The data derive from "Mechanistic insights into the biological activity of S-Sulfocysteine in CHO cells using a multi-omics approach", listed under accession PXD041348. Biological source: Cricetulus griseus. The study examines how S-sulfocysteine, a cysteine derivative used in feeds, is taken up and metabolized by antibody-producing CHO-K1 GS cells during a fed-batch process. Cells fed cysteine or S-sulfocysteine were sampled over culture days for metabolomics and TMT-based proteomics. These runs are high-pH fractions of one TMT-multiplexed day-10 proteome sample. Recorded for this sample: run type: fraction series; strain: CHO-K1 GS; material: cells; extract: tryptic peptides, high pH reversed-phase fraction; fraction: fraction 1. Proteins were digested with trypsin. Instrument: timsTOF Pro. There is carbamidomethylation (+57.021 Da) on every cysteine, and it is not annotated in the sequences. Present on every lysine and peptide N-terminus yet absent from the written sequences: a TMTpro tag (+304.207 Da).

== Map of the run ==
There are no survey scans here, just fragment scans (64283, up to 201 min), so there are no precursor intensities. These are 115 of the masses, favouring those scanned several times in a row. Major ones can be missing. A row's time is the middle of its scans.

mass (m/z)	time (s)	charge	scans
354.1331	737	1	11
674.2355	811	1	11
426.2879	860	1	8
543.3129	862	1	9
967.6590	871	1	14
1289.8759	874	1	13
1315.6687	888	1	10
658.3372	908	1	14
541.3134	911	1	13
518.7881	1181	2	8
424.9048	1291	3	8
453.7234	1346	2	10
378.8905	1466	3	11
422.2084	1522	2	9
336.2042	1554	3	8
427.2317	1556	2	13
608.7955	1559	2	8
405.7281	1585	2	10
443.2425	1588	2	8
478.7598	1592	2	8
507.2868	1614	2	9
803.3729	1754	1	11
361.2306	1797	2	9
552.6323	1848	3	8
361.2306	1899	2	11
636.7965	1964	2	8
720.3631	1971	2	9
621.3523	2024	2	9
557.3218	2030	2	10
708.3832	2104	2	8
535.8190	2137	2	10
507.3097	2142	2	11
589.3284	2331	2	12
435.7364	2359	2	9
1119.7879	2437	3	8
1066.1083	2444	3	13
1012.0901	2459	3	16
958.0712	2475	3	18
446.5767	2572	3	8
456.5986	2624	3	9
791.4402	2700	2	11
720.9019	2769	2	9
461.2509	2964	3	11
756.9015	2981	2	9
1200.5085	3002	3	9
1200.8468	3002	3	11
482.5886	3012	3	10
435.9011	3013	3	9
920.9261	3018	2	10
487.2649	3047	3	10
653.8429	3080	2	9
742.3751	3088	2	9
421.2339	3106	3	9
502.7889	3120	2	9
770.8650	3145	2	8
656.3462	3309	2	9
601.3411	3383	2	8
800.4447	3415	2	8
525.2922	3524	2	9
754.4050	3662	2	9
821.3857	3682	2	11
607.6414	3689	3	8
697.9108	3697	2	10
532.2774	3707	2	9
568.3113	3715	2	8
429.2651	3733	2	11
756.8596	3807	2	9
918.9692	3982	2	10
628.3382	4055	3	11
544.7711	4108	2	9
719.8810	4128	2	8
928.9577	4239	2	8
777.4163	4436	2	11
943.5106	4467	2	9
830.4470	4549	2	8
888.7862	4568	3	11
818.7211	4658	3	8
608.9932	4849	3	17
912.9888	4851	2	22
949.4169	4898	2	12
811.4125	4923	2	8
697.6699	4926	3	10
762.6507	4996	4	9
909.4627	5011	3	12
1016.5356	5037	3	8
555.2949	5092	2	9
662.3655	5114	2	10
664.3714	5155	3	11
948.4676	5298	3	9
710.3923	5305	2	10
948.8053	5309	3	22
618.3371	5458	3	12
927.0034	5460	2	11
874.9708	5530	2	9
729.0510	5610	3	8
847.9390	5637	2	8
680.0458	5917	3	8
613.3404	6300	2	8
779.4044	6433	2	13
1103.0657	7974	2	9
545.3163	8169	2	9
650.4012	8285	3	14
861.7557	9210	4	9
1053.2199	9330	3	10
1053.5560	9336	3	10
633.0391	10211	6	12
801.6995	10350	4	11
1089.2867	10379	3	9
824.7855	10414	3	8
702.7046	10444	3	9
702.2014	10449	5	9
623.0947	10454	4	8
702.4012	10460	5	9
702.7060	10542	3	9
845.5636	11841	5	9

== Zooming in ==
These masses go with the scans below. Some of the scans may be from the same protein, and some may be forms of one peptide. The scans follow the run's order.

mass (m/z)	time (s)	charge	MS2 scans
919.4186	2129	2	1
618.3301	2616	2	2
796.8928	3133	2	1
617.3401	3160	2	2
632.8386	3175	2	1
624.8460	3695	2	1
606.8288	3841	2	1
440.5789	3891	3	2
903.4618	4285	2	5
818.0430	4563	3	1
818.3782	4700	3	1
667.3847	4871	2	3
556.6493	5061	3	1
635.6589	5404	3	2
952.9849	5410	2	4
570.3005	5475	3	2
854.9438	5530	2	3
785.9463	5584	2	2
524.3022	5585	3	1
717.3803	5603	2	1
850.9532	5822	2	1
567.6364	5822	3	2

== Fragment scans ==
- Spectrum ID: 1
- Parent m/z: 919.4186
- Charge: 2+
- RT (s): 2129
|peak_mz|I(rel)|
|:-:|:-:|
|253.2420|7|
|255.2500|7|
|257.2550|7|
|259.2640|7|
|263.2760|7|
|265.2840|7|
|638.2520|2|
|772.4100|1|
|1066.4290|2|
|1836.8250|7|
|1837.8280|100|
Peaks accounted for:
ion	m/z
y5	638.2520
y9	1066.4290
b5	772.4100
precursor	1837.8280
Assignment: TGPPDGQQDSECSR
Confidence in the match: 60%

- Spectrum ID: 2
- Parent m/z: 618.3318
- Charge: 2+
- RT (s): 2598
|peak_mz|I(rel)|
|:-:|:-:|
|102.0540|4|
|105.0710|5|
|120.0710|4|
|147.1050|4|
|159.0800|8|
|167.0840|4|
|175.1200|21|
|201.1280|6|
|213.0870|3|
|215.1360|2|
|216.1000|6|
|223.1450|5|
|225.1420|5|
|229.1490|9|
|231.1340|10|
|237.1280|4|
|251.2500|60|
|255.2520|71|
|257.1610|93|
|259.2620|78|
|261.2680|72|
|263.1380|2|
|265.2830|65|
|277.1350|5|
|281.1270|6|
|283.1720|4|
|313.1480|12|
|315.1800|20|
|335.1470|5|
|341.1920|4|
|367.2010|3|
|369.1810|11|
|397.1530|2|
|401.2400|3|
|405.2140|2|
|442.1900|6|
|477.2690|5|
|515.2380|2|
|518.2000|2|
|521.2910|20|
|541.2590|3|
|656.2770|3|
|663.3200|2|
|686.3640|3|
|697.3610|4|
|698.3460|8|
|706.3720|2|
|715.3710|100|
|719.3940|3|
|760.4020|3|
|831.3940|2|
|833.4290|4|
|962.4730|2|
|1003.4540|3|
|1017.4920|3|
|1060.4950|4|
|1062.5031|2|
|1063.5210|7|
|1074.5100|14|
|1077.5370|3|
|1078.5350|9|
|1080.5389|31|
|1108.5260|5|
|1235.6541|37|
Peaks accounted for:
ion	m/z
y1	175.1200
y6	715.3710
b2	521.2910
b5	833.4290
b6	962.4730
y2-NH3	257.1610
y6-H2O	697.3610
y6-NH3	698.3460
precursor	1235.6541
internal PSQ	313.1480
internal PSQE	442.1900
internal PSQEV	541.2590
immonium E	102.0540
Assignment: TDPSQEVR
Confidence in the match: 95%

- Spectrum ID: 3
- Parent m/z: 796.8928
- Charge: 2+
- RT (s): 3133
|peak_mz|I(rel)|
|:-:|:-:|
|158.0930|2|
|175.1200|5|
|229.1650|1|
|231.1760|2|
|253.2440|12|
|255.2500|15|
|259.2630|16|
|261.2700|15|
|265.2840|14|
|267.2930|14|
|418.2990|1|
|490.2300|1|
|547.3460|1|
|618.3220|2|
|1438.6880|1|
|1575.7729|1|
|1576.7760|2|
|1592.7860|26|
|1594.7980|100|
Peaks accounted for:
ion	m/z
y1	175.1200
y4	490.2300
b1	418.2990
y1-NH3	158.0930
precursor	1592.7860
Assignment: LQQQADDAEDR
Confidence in the match: 85%

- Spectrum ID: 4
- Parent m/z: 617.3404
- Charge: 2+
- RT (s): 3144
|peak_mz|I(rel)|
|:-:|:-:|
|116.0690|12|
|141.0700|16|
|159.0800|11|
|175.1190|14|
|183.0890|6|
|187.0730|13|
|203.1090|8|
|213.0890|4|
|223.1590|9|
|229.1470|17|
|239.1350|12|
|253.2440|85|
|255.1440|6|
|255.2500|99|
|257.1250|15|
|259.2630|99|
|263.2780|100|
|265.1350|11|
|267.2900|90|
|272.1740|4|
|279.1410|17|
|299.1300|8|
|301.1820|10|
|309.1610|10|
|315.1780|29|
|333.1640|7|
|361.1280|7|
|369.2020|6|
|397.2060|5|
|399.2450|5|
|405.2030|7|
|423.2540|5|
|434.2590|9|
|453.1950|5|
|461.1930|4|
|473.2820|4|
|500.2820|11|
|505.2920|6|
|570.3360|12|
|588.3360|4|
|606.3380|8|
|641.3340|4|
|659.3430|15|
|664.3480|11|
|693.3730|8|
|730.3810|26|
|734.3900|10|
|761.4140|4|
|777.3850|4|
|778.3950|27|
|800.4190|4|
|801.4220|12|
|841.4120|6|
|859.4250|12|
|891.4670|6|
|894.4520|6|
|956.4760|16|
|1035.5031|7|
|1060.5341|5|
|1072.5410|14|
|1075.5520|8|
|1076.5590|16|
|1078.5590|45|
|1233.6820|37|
Peaks accounted for:
ion	m/z
y1	175.1190
y2	272.1740
y5	570.3360
y7	800.4190
b1	434.2590
b3	664.3480
b4	778.3950
b5	891.4670
y2-NH3	255.1440
precursor	1233.6820
Assignment: ETENLAPR
Confidence in the match: 90%

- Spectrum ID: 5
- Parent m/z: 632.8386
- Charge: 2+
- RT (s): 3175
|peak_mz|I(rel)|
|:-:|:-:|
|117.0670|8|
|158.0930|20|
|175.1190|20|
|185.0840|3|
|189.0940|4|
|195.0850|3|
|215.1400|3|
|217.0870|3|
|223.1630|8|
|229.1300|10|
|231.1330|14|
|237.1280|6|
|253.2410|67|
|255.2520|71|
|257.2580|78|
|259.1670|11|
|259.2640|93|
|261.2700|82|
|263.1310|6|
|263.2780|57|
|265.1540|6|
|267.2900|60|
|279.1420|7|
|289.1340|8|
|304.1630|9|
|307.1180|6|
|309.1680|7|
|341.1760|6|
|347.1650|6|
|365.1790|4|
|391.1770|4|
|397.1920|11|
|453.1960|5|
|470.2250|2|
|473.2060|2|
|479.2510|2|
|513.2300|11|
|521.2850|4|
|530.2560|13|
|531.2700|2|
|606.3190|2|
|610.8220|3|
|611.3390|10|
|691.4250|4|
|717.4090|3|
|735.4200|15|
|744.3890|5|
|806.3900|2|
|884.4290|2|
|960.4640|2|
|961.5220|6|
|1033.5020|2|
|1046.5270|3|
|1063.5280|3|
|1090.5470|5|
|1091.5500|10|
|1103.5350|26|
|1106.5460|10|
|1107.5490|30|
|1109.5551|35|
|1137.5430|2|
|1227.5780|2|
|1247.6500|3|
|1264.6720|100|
Peaks accounted for:
ion	m/z
y1	175.1190
y2	304.1630
y4	530.2560
y6	744.3890
b2	521.2850
b4	735.4200
b6	961.5220
b7	1090.5470
y1-NH3	158.0930
y4-NH3	513.2300
b4-H2O	717.4090
precursor	1264.6720
Assignment: SELTPEER
Confidence in the match: 40%

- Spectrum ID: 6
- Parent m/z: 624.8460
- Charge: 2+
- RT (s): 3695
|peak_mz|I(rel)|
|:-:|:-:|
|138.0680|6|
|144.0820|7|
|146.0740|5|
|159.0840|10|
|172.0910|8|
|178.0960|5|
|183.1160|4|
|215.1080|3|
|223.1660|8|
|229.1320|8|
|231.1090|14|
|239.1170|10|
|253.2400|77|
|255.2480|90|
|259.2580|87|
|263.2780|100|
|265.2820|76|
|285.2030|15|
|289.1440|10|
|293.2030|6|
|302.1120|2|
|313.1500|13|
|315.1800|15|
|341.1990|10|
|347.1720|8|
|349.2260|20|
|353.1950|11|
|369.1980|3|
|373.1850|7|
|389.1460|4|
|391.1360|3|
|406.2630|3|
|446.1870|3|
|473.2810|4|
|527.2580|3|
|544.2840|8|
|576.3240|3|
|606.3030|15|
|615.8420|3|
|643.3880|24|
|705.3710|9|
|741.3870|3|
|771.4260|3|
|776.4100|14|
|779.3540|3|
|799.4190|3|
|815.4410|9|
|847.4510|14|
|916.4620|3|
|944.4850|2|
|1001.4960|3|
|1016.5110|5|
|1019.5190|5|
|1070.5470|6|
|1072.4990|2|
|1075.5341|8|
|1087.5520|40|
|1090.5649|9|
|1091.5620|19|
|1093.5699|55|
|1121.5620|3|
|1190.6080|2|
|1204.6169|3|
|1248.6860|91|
Peaks accounted for:
ion	m/z
y4	473.2810
y6	643.3880
y8	815.4410
b3	606.3030
b4	705.3710
b5	776.4100
b6	847.4510
y7-NH3	741.3870
a1	406.2630
precursor-H2O²⁺	615.8420
precursor	1248.6860
Assignment: EGDVAALNR
Confidence in the match: 60%

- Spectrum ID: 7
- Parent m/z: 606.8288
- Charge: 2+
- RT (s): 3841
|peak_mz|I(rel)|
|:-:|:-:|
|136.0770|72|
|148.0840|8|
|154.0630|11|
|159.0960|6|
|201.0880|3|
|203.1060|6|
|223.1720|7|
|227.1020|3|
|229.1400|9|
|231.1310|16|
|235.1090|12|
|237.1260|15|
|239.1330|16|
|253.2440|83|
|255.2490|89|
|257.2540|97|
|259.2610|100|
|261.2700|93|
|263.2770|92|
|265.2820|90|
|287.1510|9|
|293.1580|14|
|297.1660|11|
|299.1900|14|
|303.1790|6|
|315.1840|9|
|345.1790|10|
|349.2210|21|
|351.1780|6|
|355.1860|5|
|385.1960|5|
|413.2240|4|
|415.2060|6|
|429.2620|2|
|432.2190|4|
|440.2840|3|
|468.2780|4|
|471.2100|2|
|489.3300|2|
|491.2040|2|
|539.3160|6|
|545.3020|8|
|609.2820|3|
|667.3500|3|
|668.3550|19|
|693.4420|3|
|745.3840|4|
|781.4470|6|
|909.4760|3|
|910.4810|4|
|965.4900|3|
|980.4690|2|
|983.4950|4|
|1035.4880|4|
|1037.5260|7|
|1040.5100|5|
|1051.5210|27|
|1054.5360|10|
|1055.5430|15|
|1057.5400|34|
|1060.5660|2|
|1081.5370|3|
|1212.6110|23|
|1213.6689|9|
Peaks accounted for:
ion	m/z
y2	303.1790
y3	432.2190
y4	545.3020
y6	745.3840
b1	468.2780
b2	539.3160
b3	668.3550
b4	781.4470
b5	910.4810
a1	440.2840
immonium Y	136.0770
Assignment: YAELEQR
Confidence in the match: 90%

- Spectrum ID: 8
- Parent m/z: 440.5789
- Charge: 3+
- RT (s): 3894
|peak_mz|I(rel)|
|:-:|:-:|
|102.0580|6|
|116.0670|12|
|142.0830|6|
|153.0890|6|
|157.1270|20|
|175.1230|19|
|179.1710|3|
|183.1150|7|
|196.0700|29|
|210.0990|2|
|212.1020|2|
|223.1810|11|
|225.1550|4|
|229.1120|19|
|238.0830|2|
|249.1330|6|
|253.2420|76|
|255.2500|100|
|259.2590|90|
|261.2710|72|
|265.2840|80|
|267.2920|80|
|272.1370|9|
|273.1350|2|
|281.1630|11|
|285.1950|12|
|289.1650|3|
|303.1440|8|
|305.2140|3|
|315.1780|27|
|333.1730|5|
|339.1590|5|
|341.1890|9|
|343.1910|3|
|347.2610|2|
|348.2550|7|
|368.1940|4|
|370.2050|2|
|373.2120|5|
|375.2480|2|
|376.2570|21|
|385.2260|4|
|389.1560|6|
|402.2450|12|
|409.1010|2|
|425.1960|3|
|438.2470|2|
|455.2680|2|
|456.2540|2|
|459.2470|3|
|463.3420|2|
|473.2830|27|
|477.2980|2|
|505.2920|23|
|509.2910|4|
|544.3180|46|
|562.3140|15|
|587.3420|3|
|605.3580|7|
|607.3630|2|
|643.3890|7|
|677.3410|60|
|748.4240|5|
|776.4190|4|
Peaks accounted for:
ion	m/z
y2	289.1650
y3	402.2450
y4	473.2830
y5	544.3180
y6	643.3890
b1	376.2570
b2	505.2920
b3	562.3140
b4	677.3410
b5	776.4190
y2-NH3	272.1370
y4-NH3	456.2540
a1	348.2550
a2	477.2980
internal AALN	370.2050
cleaved tag	305.2140
Assignment: AEGDVAALNR
Confidence in the match: 99%

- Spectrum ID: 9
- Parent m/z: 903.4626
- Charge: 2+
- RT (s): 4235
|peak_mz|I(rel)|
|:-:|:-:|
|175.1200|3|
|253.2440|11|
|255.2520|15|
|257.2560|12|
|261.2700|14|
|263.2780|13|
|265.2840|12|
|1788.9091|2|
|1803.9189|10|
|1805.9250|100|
Peaks accounted for:
ion	m/z
y1	175.1200
precursor	1805.9250
Assignment: VQEANSELTPEER
Confidence in the match: 60%

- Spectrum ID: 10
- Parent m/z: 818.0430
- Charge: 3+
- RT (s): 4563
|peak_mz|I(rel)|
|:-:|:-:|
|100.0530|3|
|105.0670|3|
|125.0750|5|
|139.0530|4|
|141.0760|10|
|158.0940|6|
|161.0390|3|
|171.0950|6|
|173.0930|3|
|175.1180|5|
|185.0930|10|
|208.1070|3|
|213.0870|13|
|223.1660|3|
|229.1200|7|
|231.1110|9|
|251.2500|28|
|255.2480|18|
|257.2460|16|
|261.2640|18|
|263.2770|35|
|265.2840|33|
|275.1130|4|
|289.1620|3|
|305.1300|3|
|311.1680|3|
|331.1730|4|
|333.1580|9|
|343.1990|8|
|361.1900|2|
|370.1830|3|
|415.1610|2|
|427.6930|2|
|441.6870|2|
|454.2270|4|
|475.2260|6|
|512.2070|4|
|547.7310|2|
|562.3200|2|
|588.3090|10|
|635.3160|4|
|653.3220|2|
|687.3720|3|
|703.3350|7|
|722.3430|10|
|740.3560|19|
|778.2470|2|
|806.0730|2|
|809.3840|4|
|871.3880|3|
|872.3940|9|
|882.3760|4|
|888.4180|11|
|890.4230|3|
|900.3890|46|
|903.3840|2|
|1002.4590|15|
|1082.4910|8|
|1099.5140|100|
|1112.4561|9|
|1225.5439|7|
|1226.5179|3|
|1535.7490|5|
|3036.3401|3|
Peaks accounted for:
ion	m/z
y1	175.1180
y3	289.1620
y5	475.2260
y6	588.3090
y7	703.3350
y9	888.4180
y10	1002.4590
y11	1099.5140
b3	653.3220
b4	740.3560
b5	900.3890
b7	1112.4561
b8	1225.5439
y1-NH3	158.0940
y9-NH3	871.3880
y11-NH3	1082.4910
b3-H2O	635.3160
b4-H2O	722.3430
b5-H2O	882.3760
a5	872.3940
internal PD-CO	185.0930
internal PD	213.0870
internal DL	229.1200
internal PDLQ	454.2270
internal PNGQD	512.2070
Assignment: STCSCPDLQPNGQDLGEGGR
Confidence in the match: 99%

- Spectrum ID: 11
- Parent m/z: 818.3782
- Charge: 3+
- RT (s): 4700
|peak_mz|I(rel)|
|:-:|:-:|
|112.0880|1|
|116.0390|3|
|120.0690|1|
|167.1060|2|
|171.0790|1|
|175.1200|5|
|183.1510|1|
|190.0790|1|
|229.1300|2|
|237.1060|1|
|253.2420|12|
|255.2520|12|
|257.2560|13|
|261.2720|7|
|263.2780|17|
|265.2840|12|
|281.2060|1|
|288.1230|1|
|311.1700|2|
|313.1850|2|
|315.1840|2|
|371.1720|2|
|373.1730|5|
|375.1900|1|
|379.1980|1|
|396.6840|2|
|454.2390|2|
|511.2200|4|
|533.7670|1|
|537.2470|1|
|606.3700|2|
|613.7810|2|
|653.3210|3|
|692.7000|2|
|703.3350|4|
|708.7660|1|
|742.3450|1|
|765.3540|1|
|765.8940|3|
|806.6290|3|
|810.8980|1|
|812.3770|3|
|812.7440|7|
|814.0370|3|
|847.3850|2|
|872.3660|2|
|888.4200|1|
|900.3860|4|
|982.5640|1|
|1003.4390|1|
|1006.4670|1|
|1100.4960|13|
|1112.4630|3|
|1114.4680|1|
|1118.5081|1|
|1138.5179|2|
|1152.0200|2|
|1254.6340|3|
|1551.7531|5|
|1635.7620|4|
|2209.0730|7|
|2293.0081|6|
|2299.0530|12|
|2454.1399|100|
Compared with scan 10, this peptide measures about 1.01 Da heavier. Shared peaks include that scan's b3, b5, b7, y1, y7 and y9. Moved by the same mass: that scan's y11 to 1100.4960.
Peaks accounted for:
ion	m/z
y1	175.1200
y7	703.3350
y9	888.4200
y10	1003.4390
y11	1100.4960
b3	653.3210
b5	900.3860
b7	1112.4630
precursor-H2O³⁺	812.3770
immonium R-NH3	112.0880
Assignment: STCSCPDLQPN(+0.98)GQDLGEGGR
Confidence in the match: 70%

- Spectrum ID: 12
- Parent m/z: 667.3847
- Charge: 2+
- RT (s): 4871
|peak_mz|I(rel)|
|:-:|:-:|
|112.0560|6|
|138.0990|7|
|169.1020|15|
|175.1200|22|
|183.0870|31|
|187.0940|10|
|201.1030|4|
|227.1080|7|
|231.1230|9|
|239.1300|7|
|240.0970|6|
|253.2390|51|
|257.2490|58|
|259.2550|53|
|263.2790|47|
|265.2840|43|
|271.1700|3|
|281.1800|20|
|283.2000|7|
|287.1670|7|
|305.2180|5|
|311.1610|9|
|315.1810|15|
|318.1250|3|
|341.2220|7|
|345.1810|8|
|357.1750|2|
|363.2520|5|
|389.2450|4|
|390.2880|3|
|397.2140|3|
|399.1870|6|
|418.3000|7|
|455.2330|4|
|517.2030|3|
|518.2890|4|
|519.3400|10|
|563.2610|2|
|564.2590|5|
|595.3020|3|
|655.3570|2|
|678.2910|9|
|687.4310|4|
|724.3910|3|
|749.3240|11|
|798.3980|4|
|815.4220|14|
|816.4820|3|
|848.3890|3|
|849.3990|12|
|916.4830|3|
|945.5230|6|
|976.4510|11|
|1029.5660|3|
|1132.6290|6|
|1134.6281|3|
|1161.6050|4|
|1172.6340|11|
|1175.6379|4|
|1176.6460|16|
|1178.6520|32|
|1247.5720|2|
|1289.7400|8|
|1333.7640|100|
Peaks accounted for:
ion	m/z
y1	175.1200
y3	389.2450
y4	518.2890
y7	815.4220
y8	916.4830
b1	418.3000
b2	519.3400
b4	687.4310
b5	816.4820
b6	945.5230
y7-NH3	798.3980
precursor	1333.7640
Assignment: LTPAEETLR
Confidence in the match: 90%

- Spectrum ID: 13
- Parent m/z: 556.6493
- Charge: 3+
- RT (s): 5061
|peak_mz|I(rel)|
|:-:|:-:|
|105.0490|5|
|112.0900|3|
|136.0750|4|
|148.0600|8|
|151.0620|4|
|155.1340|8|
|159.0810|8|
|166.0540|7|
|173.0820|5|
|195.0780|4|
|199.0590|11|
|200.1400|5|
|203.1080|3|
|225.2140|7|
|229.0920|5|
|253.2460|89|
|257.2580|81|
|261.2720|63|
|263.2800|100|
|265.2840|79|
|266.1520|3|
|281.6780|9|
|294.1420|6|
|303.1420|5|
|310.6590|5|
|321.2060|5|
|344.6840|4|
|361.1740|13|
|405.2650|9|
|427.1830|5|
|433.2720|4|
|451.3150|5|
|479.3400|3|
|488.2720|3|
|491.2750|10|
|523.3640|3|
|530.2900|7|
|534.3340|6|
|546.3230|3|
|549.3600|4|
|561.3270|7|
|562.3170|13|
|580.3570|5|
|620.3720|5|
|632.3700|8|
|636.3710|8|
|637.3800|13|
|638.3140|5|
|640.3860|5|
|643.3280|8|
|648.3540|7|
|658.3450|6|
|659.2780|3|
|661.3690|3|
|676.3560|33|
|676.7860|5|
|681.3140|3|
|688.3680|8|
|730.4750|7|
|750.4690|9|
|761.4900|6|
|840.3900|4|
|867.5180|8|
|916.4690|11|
Peaks accounted for:
ion	m/z
y1	451.3150
y2	580.3570
y3	637.3800
y4	750.4690
b1	433.2720
b2	562.3170
b3	676.3560
y2-H2O²⁺	281.6780
b3-H2O	658.3450
a3	648.3540
Assignment: QENIELGEK
Confidence in the match: 90%

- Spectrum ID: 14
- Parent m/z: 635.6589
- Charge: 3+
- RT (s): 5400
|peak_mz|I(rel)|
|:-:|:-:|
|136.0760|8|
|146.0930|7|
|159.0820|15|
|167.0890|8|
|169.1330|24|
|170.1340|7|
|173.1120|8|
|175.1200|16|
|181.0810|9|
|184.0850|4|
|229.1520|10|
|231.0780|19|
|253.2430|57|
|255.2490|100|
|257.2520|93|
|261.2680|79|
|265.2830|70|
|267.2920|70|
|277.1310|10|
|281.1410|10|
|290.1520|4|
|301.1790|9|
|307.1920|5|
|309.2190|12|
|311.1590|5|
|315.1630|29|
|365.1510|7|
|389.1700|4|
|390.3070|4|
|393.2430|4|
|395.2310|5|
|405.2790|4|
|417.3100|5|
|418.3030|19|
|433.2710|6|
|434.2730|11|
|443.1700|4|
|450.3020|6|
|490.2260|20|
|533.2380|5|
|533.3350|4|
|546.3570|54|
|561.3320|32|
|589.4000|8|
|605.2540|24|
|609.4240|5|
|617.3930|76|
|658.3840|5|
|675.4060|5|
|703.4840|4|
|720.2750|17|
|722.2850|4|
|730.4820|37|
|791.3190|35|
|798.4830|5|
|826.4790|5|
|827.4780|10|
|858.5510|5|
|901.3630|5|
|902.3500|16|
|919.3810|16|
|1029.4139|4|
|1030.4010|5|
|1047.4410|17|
Compared with scan 3, this peptide measures about 312.18 Da heavier. Recurring here: that scan's b1, y1 and y4.
Peaks accounted for:
ion	m/z
y1	175.1200
y4	490.2260
y5	605.2540
y6	720.2750
y7	791.3190
y8	919.3810
y9	1047.4410
b1	418.3030
b2	546.3570
b3	617.3930
b4	730.4820
b5	858.5510
y8-H2O	901.3630
y8-NH3	902.3500
y9-H2O	1029.4139
y9-NH3	1030.4010
a1	390.3070
a3	589.4000
Assignment: IQALQQQADDAEDR
Confidence in the match: 99%

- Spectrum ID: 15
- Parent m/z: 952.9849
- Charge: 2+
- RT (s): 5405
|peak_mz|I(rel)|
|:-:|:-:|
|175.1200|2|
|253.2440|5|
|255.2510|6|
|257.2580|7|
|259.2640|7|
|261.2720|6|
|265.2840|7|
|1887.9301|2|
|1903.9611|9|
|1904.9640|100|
Peaks accounted for:
ion	m/z
y1	175.1200
precursor	1904.9640
Assignment: IQALQQQADDAEDR
Confidence in the match: 60%

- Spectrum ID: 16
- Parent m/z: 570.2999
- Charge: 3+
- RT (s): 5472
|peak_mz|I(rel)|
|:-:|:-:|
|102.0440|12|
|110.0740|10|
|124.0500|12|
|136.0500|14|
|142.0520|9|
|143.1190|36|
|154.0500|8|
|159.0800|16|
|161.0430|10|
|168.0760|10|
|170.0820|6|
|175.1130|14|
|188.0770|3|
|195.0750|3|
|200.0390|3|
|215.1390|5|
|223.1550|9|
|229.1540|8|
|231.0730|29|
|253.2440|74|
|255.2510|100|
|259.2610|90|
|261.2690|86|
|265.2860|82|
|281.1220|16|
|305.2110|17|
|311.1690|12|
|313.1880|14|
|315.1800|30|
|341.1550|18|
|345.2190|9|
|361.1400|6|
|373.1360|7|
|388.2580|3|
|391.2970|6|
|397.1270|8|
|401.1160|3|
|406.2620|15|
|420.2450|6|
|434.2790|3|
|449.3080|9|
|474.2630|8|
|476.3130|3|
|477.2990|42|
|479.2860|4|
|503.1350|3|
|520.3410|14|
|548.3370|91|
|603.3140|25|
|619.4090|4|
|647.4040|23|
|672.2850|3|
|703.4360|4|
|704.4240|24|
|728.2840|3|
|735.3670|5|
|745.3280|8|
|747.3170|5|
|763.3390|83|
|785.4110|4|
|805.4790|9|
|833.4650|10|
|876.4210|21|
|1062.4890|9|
Peaks accounted for:
ion	m/z
y3	345.2190
y4	474.2630
y5	603.3140
y6	763.3390
y7	876.4210
y9	1062.4890
b1	406.2620
b2	477.2990
b3	548.3370
b4	647.4040
b5	704.4240
b6	833.4650
y6-H2O	745.3280
a2	449.3080
a3	520.3410
a4	619.4090
Assignment: TAAVGEICEEGLR
Confidence in the match: 99%

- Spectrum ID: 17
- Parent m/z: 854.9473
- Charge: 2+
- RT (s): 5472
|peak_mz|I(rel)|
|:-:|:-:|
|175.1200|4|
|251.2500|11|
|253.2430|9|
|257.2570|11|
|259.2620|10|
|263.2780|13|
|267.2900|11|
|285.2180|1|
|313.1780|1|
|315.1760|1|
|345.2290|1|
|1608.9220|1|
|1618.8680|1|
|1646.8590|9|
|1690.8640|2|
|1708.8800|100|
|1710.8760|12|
Peaks accounted for:
ion	m/z
y1	175.1200
y3	345.2290
precursor	1708.8800
Assignment: TAAVGEICEEGLR
Confidence in the match: 60%

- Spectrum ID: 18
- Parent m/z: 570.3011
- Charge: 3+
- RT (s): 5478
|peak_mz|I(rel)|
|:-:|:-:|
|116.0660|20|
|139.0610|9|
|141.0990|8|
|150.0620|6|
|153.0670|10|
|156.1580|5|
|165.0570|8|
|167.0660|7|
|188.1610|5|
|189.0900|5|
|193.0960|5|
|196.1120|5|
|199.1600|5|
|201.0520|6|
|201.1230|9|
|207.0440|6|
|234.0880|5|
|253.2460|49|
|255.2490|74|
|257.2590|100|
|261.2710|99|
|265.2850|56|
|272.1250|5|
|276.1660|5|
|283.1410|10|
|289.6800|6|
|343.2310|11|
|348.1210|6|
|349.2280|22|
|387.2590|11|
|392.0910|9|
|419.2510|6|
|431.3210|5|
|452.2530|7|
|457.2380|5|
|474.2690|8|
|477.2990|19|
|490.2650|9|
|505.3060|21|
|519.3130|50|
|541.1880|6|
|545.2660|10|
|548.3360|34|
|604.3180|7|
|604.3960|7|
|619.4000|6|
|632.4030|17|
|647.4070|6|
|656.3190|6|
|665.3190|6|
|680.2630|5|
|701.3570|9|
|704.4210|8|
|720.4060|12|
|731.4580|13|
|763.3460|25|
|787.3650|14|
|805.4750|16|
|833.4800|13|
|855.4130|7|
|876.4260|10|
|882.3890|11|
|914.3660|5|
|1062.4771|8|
The same precursor as scan 16 and at about the same time. Shared peaks include scan 16's b3, b4, b5, b6, y4, y6, y7 and y9.
Peaks accounted for:
ion	m/z
y4	474.2690
y6	763.3460
y7	876.4260
y9	1062.4771
b2	477.2990
b3	548.3360
b4	647.4070
b5	704.4210
b6	833.4800
y4-NH3	457.2380
a6	805.4750
Assignment: TAAVGEICEEGLR
Confidence in the match: 90%

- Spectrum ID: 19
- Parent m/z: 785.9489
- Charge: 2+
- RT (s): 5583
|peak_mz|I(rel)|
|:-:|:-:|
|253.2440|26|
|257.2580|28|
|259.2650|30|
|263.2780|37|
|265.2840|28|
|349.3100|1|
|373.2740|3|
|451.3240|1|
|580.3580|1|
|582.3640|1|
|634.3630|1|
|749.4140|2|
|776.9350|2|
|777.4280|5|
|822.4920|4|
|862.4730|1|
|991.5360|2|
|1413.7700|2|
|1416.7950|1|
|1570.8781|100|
Peaks accounted for:
ion	m/z
y1	451.3240
y2	580.3580
y4	822.4920
b3	634.3630
b4	749.4140
b5	862.4730
b6	991.5360
precursor-H2O²⁺	776.9350
precursor-NH3²⁺	777.4280
precursor	1570.8781
Assignment: TIDDLEEK
Confidence in the match: 80%
Competing matches: DLSELEEK (10%)
More than one peptide fits the precursor and some of the fragments.

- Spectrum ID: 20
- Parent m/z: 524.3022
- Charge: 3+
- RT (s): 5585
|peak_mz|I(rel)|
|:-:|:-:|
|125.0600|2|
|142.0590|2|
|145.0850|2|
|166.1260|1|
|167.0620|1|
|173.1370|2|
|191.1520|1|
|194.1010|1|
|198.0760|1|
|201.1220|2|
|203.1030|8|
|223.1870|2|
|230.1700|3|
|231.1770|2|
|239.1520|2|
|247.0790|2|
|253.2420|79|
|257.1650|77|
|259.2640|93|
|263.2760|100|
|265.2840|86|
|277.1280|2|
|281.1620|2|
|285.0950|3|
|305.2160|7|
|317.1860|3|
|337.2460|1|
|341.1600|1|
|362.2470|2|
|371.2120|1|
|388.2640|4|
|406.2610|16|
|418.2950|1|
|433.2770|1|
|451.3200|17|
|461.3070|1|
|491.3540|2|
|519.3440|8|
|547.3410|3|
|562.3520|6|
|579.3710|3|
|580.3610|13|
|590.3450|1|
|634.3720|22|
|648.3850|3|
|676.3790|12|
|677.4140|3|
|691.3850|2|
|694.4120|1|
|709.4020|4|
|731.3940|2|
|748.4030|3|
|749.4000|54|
Peaks accounted for:
ion	m/z
y1	451.3200
y2	580.3610
y3	709.4020
b1	406.2610
b2	519.3440
b3	634.3720
b4	749.4000
y2-H2O	562.3520
y3-H2O	691.3850
b4-H2O	731.3940
a2	491.3540
cleaved tag	305.2160
Assignment: TIDDLEEK
Confidence in the match: 90%

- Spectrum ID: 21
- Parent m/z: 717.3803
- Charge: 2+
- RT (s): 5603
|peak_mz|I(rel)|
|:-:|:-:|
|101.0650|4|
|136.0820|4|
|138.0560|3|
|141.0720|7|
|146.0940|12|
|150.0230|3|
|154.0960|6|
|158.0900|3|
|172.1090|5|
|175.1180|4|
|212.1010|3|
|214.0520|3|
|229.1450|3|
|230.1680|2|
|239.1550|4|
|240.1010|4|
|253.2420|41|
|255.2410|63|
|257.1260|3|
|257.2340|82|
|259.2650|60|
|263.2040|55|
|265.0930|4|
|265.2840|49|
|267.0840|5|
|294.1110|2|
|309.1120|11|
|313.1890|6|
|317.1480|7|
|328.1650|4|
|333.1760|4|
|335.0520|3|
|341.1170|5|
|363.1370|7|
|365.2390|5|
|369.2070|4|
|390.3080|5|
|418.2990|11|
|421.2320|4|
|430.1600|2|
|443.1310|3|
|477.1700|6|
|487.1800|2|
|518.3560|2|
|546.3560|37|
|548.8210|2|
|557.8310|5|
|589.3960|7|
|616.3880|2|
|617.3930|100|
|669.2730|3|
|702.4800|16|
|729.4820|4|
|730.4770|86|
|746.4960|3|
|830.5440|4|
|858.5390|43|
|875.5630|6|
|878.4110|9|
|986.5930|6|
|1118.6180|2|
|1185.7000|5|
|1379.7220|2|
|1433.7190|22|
Against scan 14, the neutral mass is about 471.21 Da lighter. Shared peaks include that scan's b1, b2, b3, b4 and b5.
Peaks accounted for:
ion	m/z
b1	418.2990
b2	546.3560
b3	617.3930
b4	730.4770
b5	858.5390
b6	986.5930
b8	1185.7000
y4-H2O	430.1600
a2	518.3560
a3	589.3960
a4	702.4800
a5	830.5440
internal QAL	313.1890
Assignment: IQALQQQADD
Confidence in the match: 98%

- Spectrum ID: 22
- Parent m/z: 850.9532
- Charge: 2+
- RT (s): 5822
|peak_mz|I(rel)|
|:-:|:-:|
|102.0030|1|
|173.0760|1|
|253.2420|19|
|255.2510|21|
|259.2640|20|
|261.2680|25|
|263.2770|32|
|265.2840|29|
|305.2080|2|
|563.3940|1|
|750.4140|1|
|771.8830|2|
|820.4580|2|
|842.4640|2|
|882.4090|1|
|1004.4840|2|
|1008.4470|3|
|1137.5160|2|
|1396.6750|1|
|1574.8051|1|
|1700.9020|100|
Peaks accounted for:
ion	m/z
b6	1008.4470
b7	1137.5160
precursor	1700.9020
Assignment: CGDLEEELK
Confidence in the match: 90%

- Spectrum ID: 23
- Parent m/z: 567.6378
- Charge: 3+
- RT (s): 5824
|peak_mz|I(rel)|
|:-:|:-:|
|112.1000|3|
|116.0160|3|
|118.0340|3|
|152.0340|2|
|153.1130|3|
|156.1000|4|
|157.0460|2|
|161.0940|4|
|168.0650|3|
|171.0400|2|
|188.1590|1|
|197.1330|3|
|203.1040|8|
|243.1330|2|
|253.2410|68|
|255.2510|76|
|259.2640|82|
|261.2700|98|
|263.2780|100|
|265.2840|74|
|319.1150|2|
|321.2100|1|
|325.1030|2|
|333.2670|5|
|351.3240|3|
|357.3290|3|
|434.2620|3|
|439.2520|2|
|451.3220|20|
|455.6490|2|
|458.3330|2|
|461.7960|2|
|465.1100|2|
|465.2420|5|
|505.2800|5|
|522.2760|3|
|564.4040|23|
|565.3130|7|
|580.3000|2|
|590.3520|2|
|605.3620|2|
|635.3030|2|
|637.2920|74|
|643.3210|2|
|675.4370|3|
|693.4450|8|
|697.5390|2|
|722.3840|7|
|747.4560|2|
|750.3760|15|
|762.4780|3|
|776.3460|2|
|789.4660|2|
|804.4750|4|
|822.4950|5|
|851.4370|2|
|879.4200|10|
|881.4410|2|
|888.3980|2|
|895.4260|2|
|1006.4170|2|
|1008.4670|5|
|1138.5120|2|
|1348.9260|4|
Peaks accounted for:
ion	m/z
y1	451.3220
y2	564.4040
y3	693.4450
y4	822.4950
b1	465.2420
b2	522.2760
b3	637.2920
b4	750.3760
b5	879.4200
b6	1008.4670
y3-H2O	675.4370
y4-H2O	804.4750
a4	722.3840
Assignment: CGDLEEELK
Confidence in the match: 99%

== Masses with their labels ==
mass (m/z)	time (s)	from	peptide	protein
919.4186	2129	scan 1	TGPPDGQQDSECSR (uncertain)	Txlng, if the peptide is right
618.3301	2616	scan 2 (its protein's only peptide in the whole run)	TDPSQEVR	Col6a1 (rests on one peptide)
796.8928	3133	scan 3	LQQQADDAEDR	Tpm4
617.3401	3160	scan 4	ETENLAPR	tRNA (guanine(26)-N(2))-dimethyltransferase (A0A061IFK6)
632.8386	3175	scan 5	SELTPEER (only a guess)	CUNH7orf50, if the peptide is right
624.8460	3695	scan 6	EGDVAALNR (uncertain)	Tpm4, if the peptide is right
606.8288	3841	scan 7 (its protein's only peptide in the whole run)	YAELEQR	Xylulose kinase (A0A8C2MKW5) (rests on one peptide)
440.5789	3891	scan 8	AEGDVAALNR	Tpm4
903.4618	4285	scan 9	VQEANSELTPEER (uncertain)	CUNH7orf50, if the peptide is right
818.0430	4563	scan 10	STCSCPDLQPNGQDLGEGGR	Nrdc
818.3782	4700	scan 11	STCSCPDLQPN(+0.98)GQDLGEGGR (uncertain)	Nrdc, if the peptide is right
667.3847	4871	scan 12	LTPAEETLR	CUNH7orf50
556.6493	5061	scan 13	QENIELGEK	Txlng
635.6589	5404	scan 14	IQALQQQADDAEDR	Tpm4
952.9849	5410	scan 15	IQALQQQADDAEDR (uncertain)	Tpm4, if the peptide is right
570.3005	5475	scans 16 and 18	TAAVGEICEEGLR	tRNA (guanine(26)-N(2))-dimethyltransferase (A0A061IFK6)
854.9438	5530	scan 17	TAAVGEICEEGLR (uncertain)	tRNA (guanine(26)-N(2))-dimethyltransferase (A0A061IFK6), if the peptide is right
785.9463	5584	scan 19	TIDDLEEK (uncertain)	Tpm4, if the peptide is right
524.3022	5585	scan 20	TIDDLEEK	Tpm4
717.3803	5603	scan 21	IQALQQQADD	Tpm4
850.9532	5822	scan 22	CGDLEEELK	Tpm4
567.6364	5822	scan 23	CGDLEEELK	Tpm4

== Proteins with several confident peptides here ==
- Scans 3, 8, 14, 20, 21, 22 and 23: 6 peptides of Tropomyosin 4 (Tpm4, A0A8C2QIX5). These scans cover residues 14-27, 45-54, 154-162 and 216-223 of its 248 residues. Scans 6, 15 and 19 may belong here too.
- Scans 4, 16 and 18: 2 peptides of tRNA (guanine(26)-N(2))-dimethyltransferase (H671_3g9520, A0A061IFK6). These scans cover residues 94-101 and 106-118 of its 746 residues. Scan 17 may belong here too.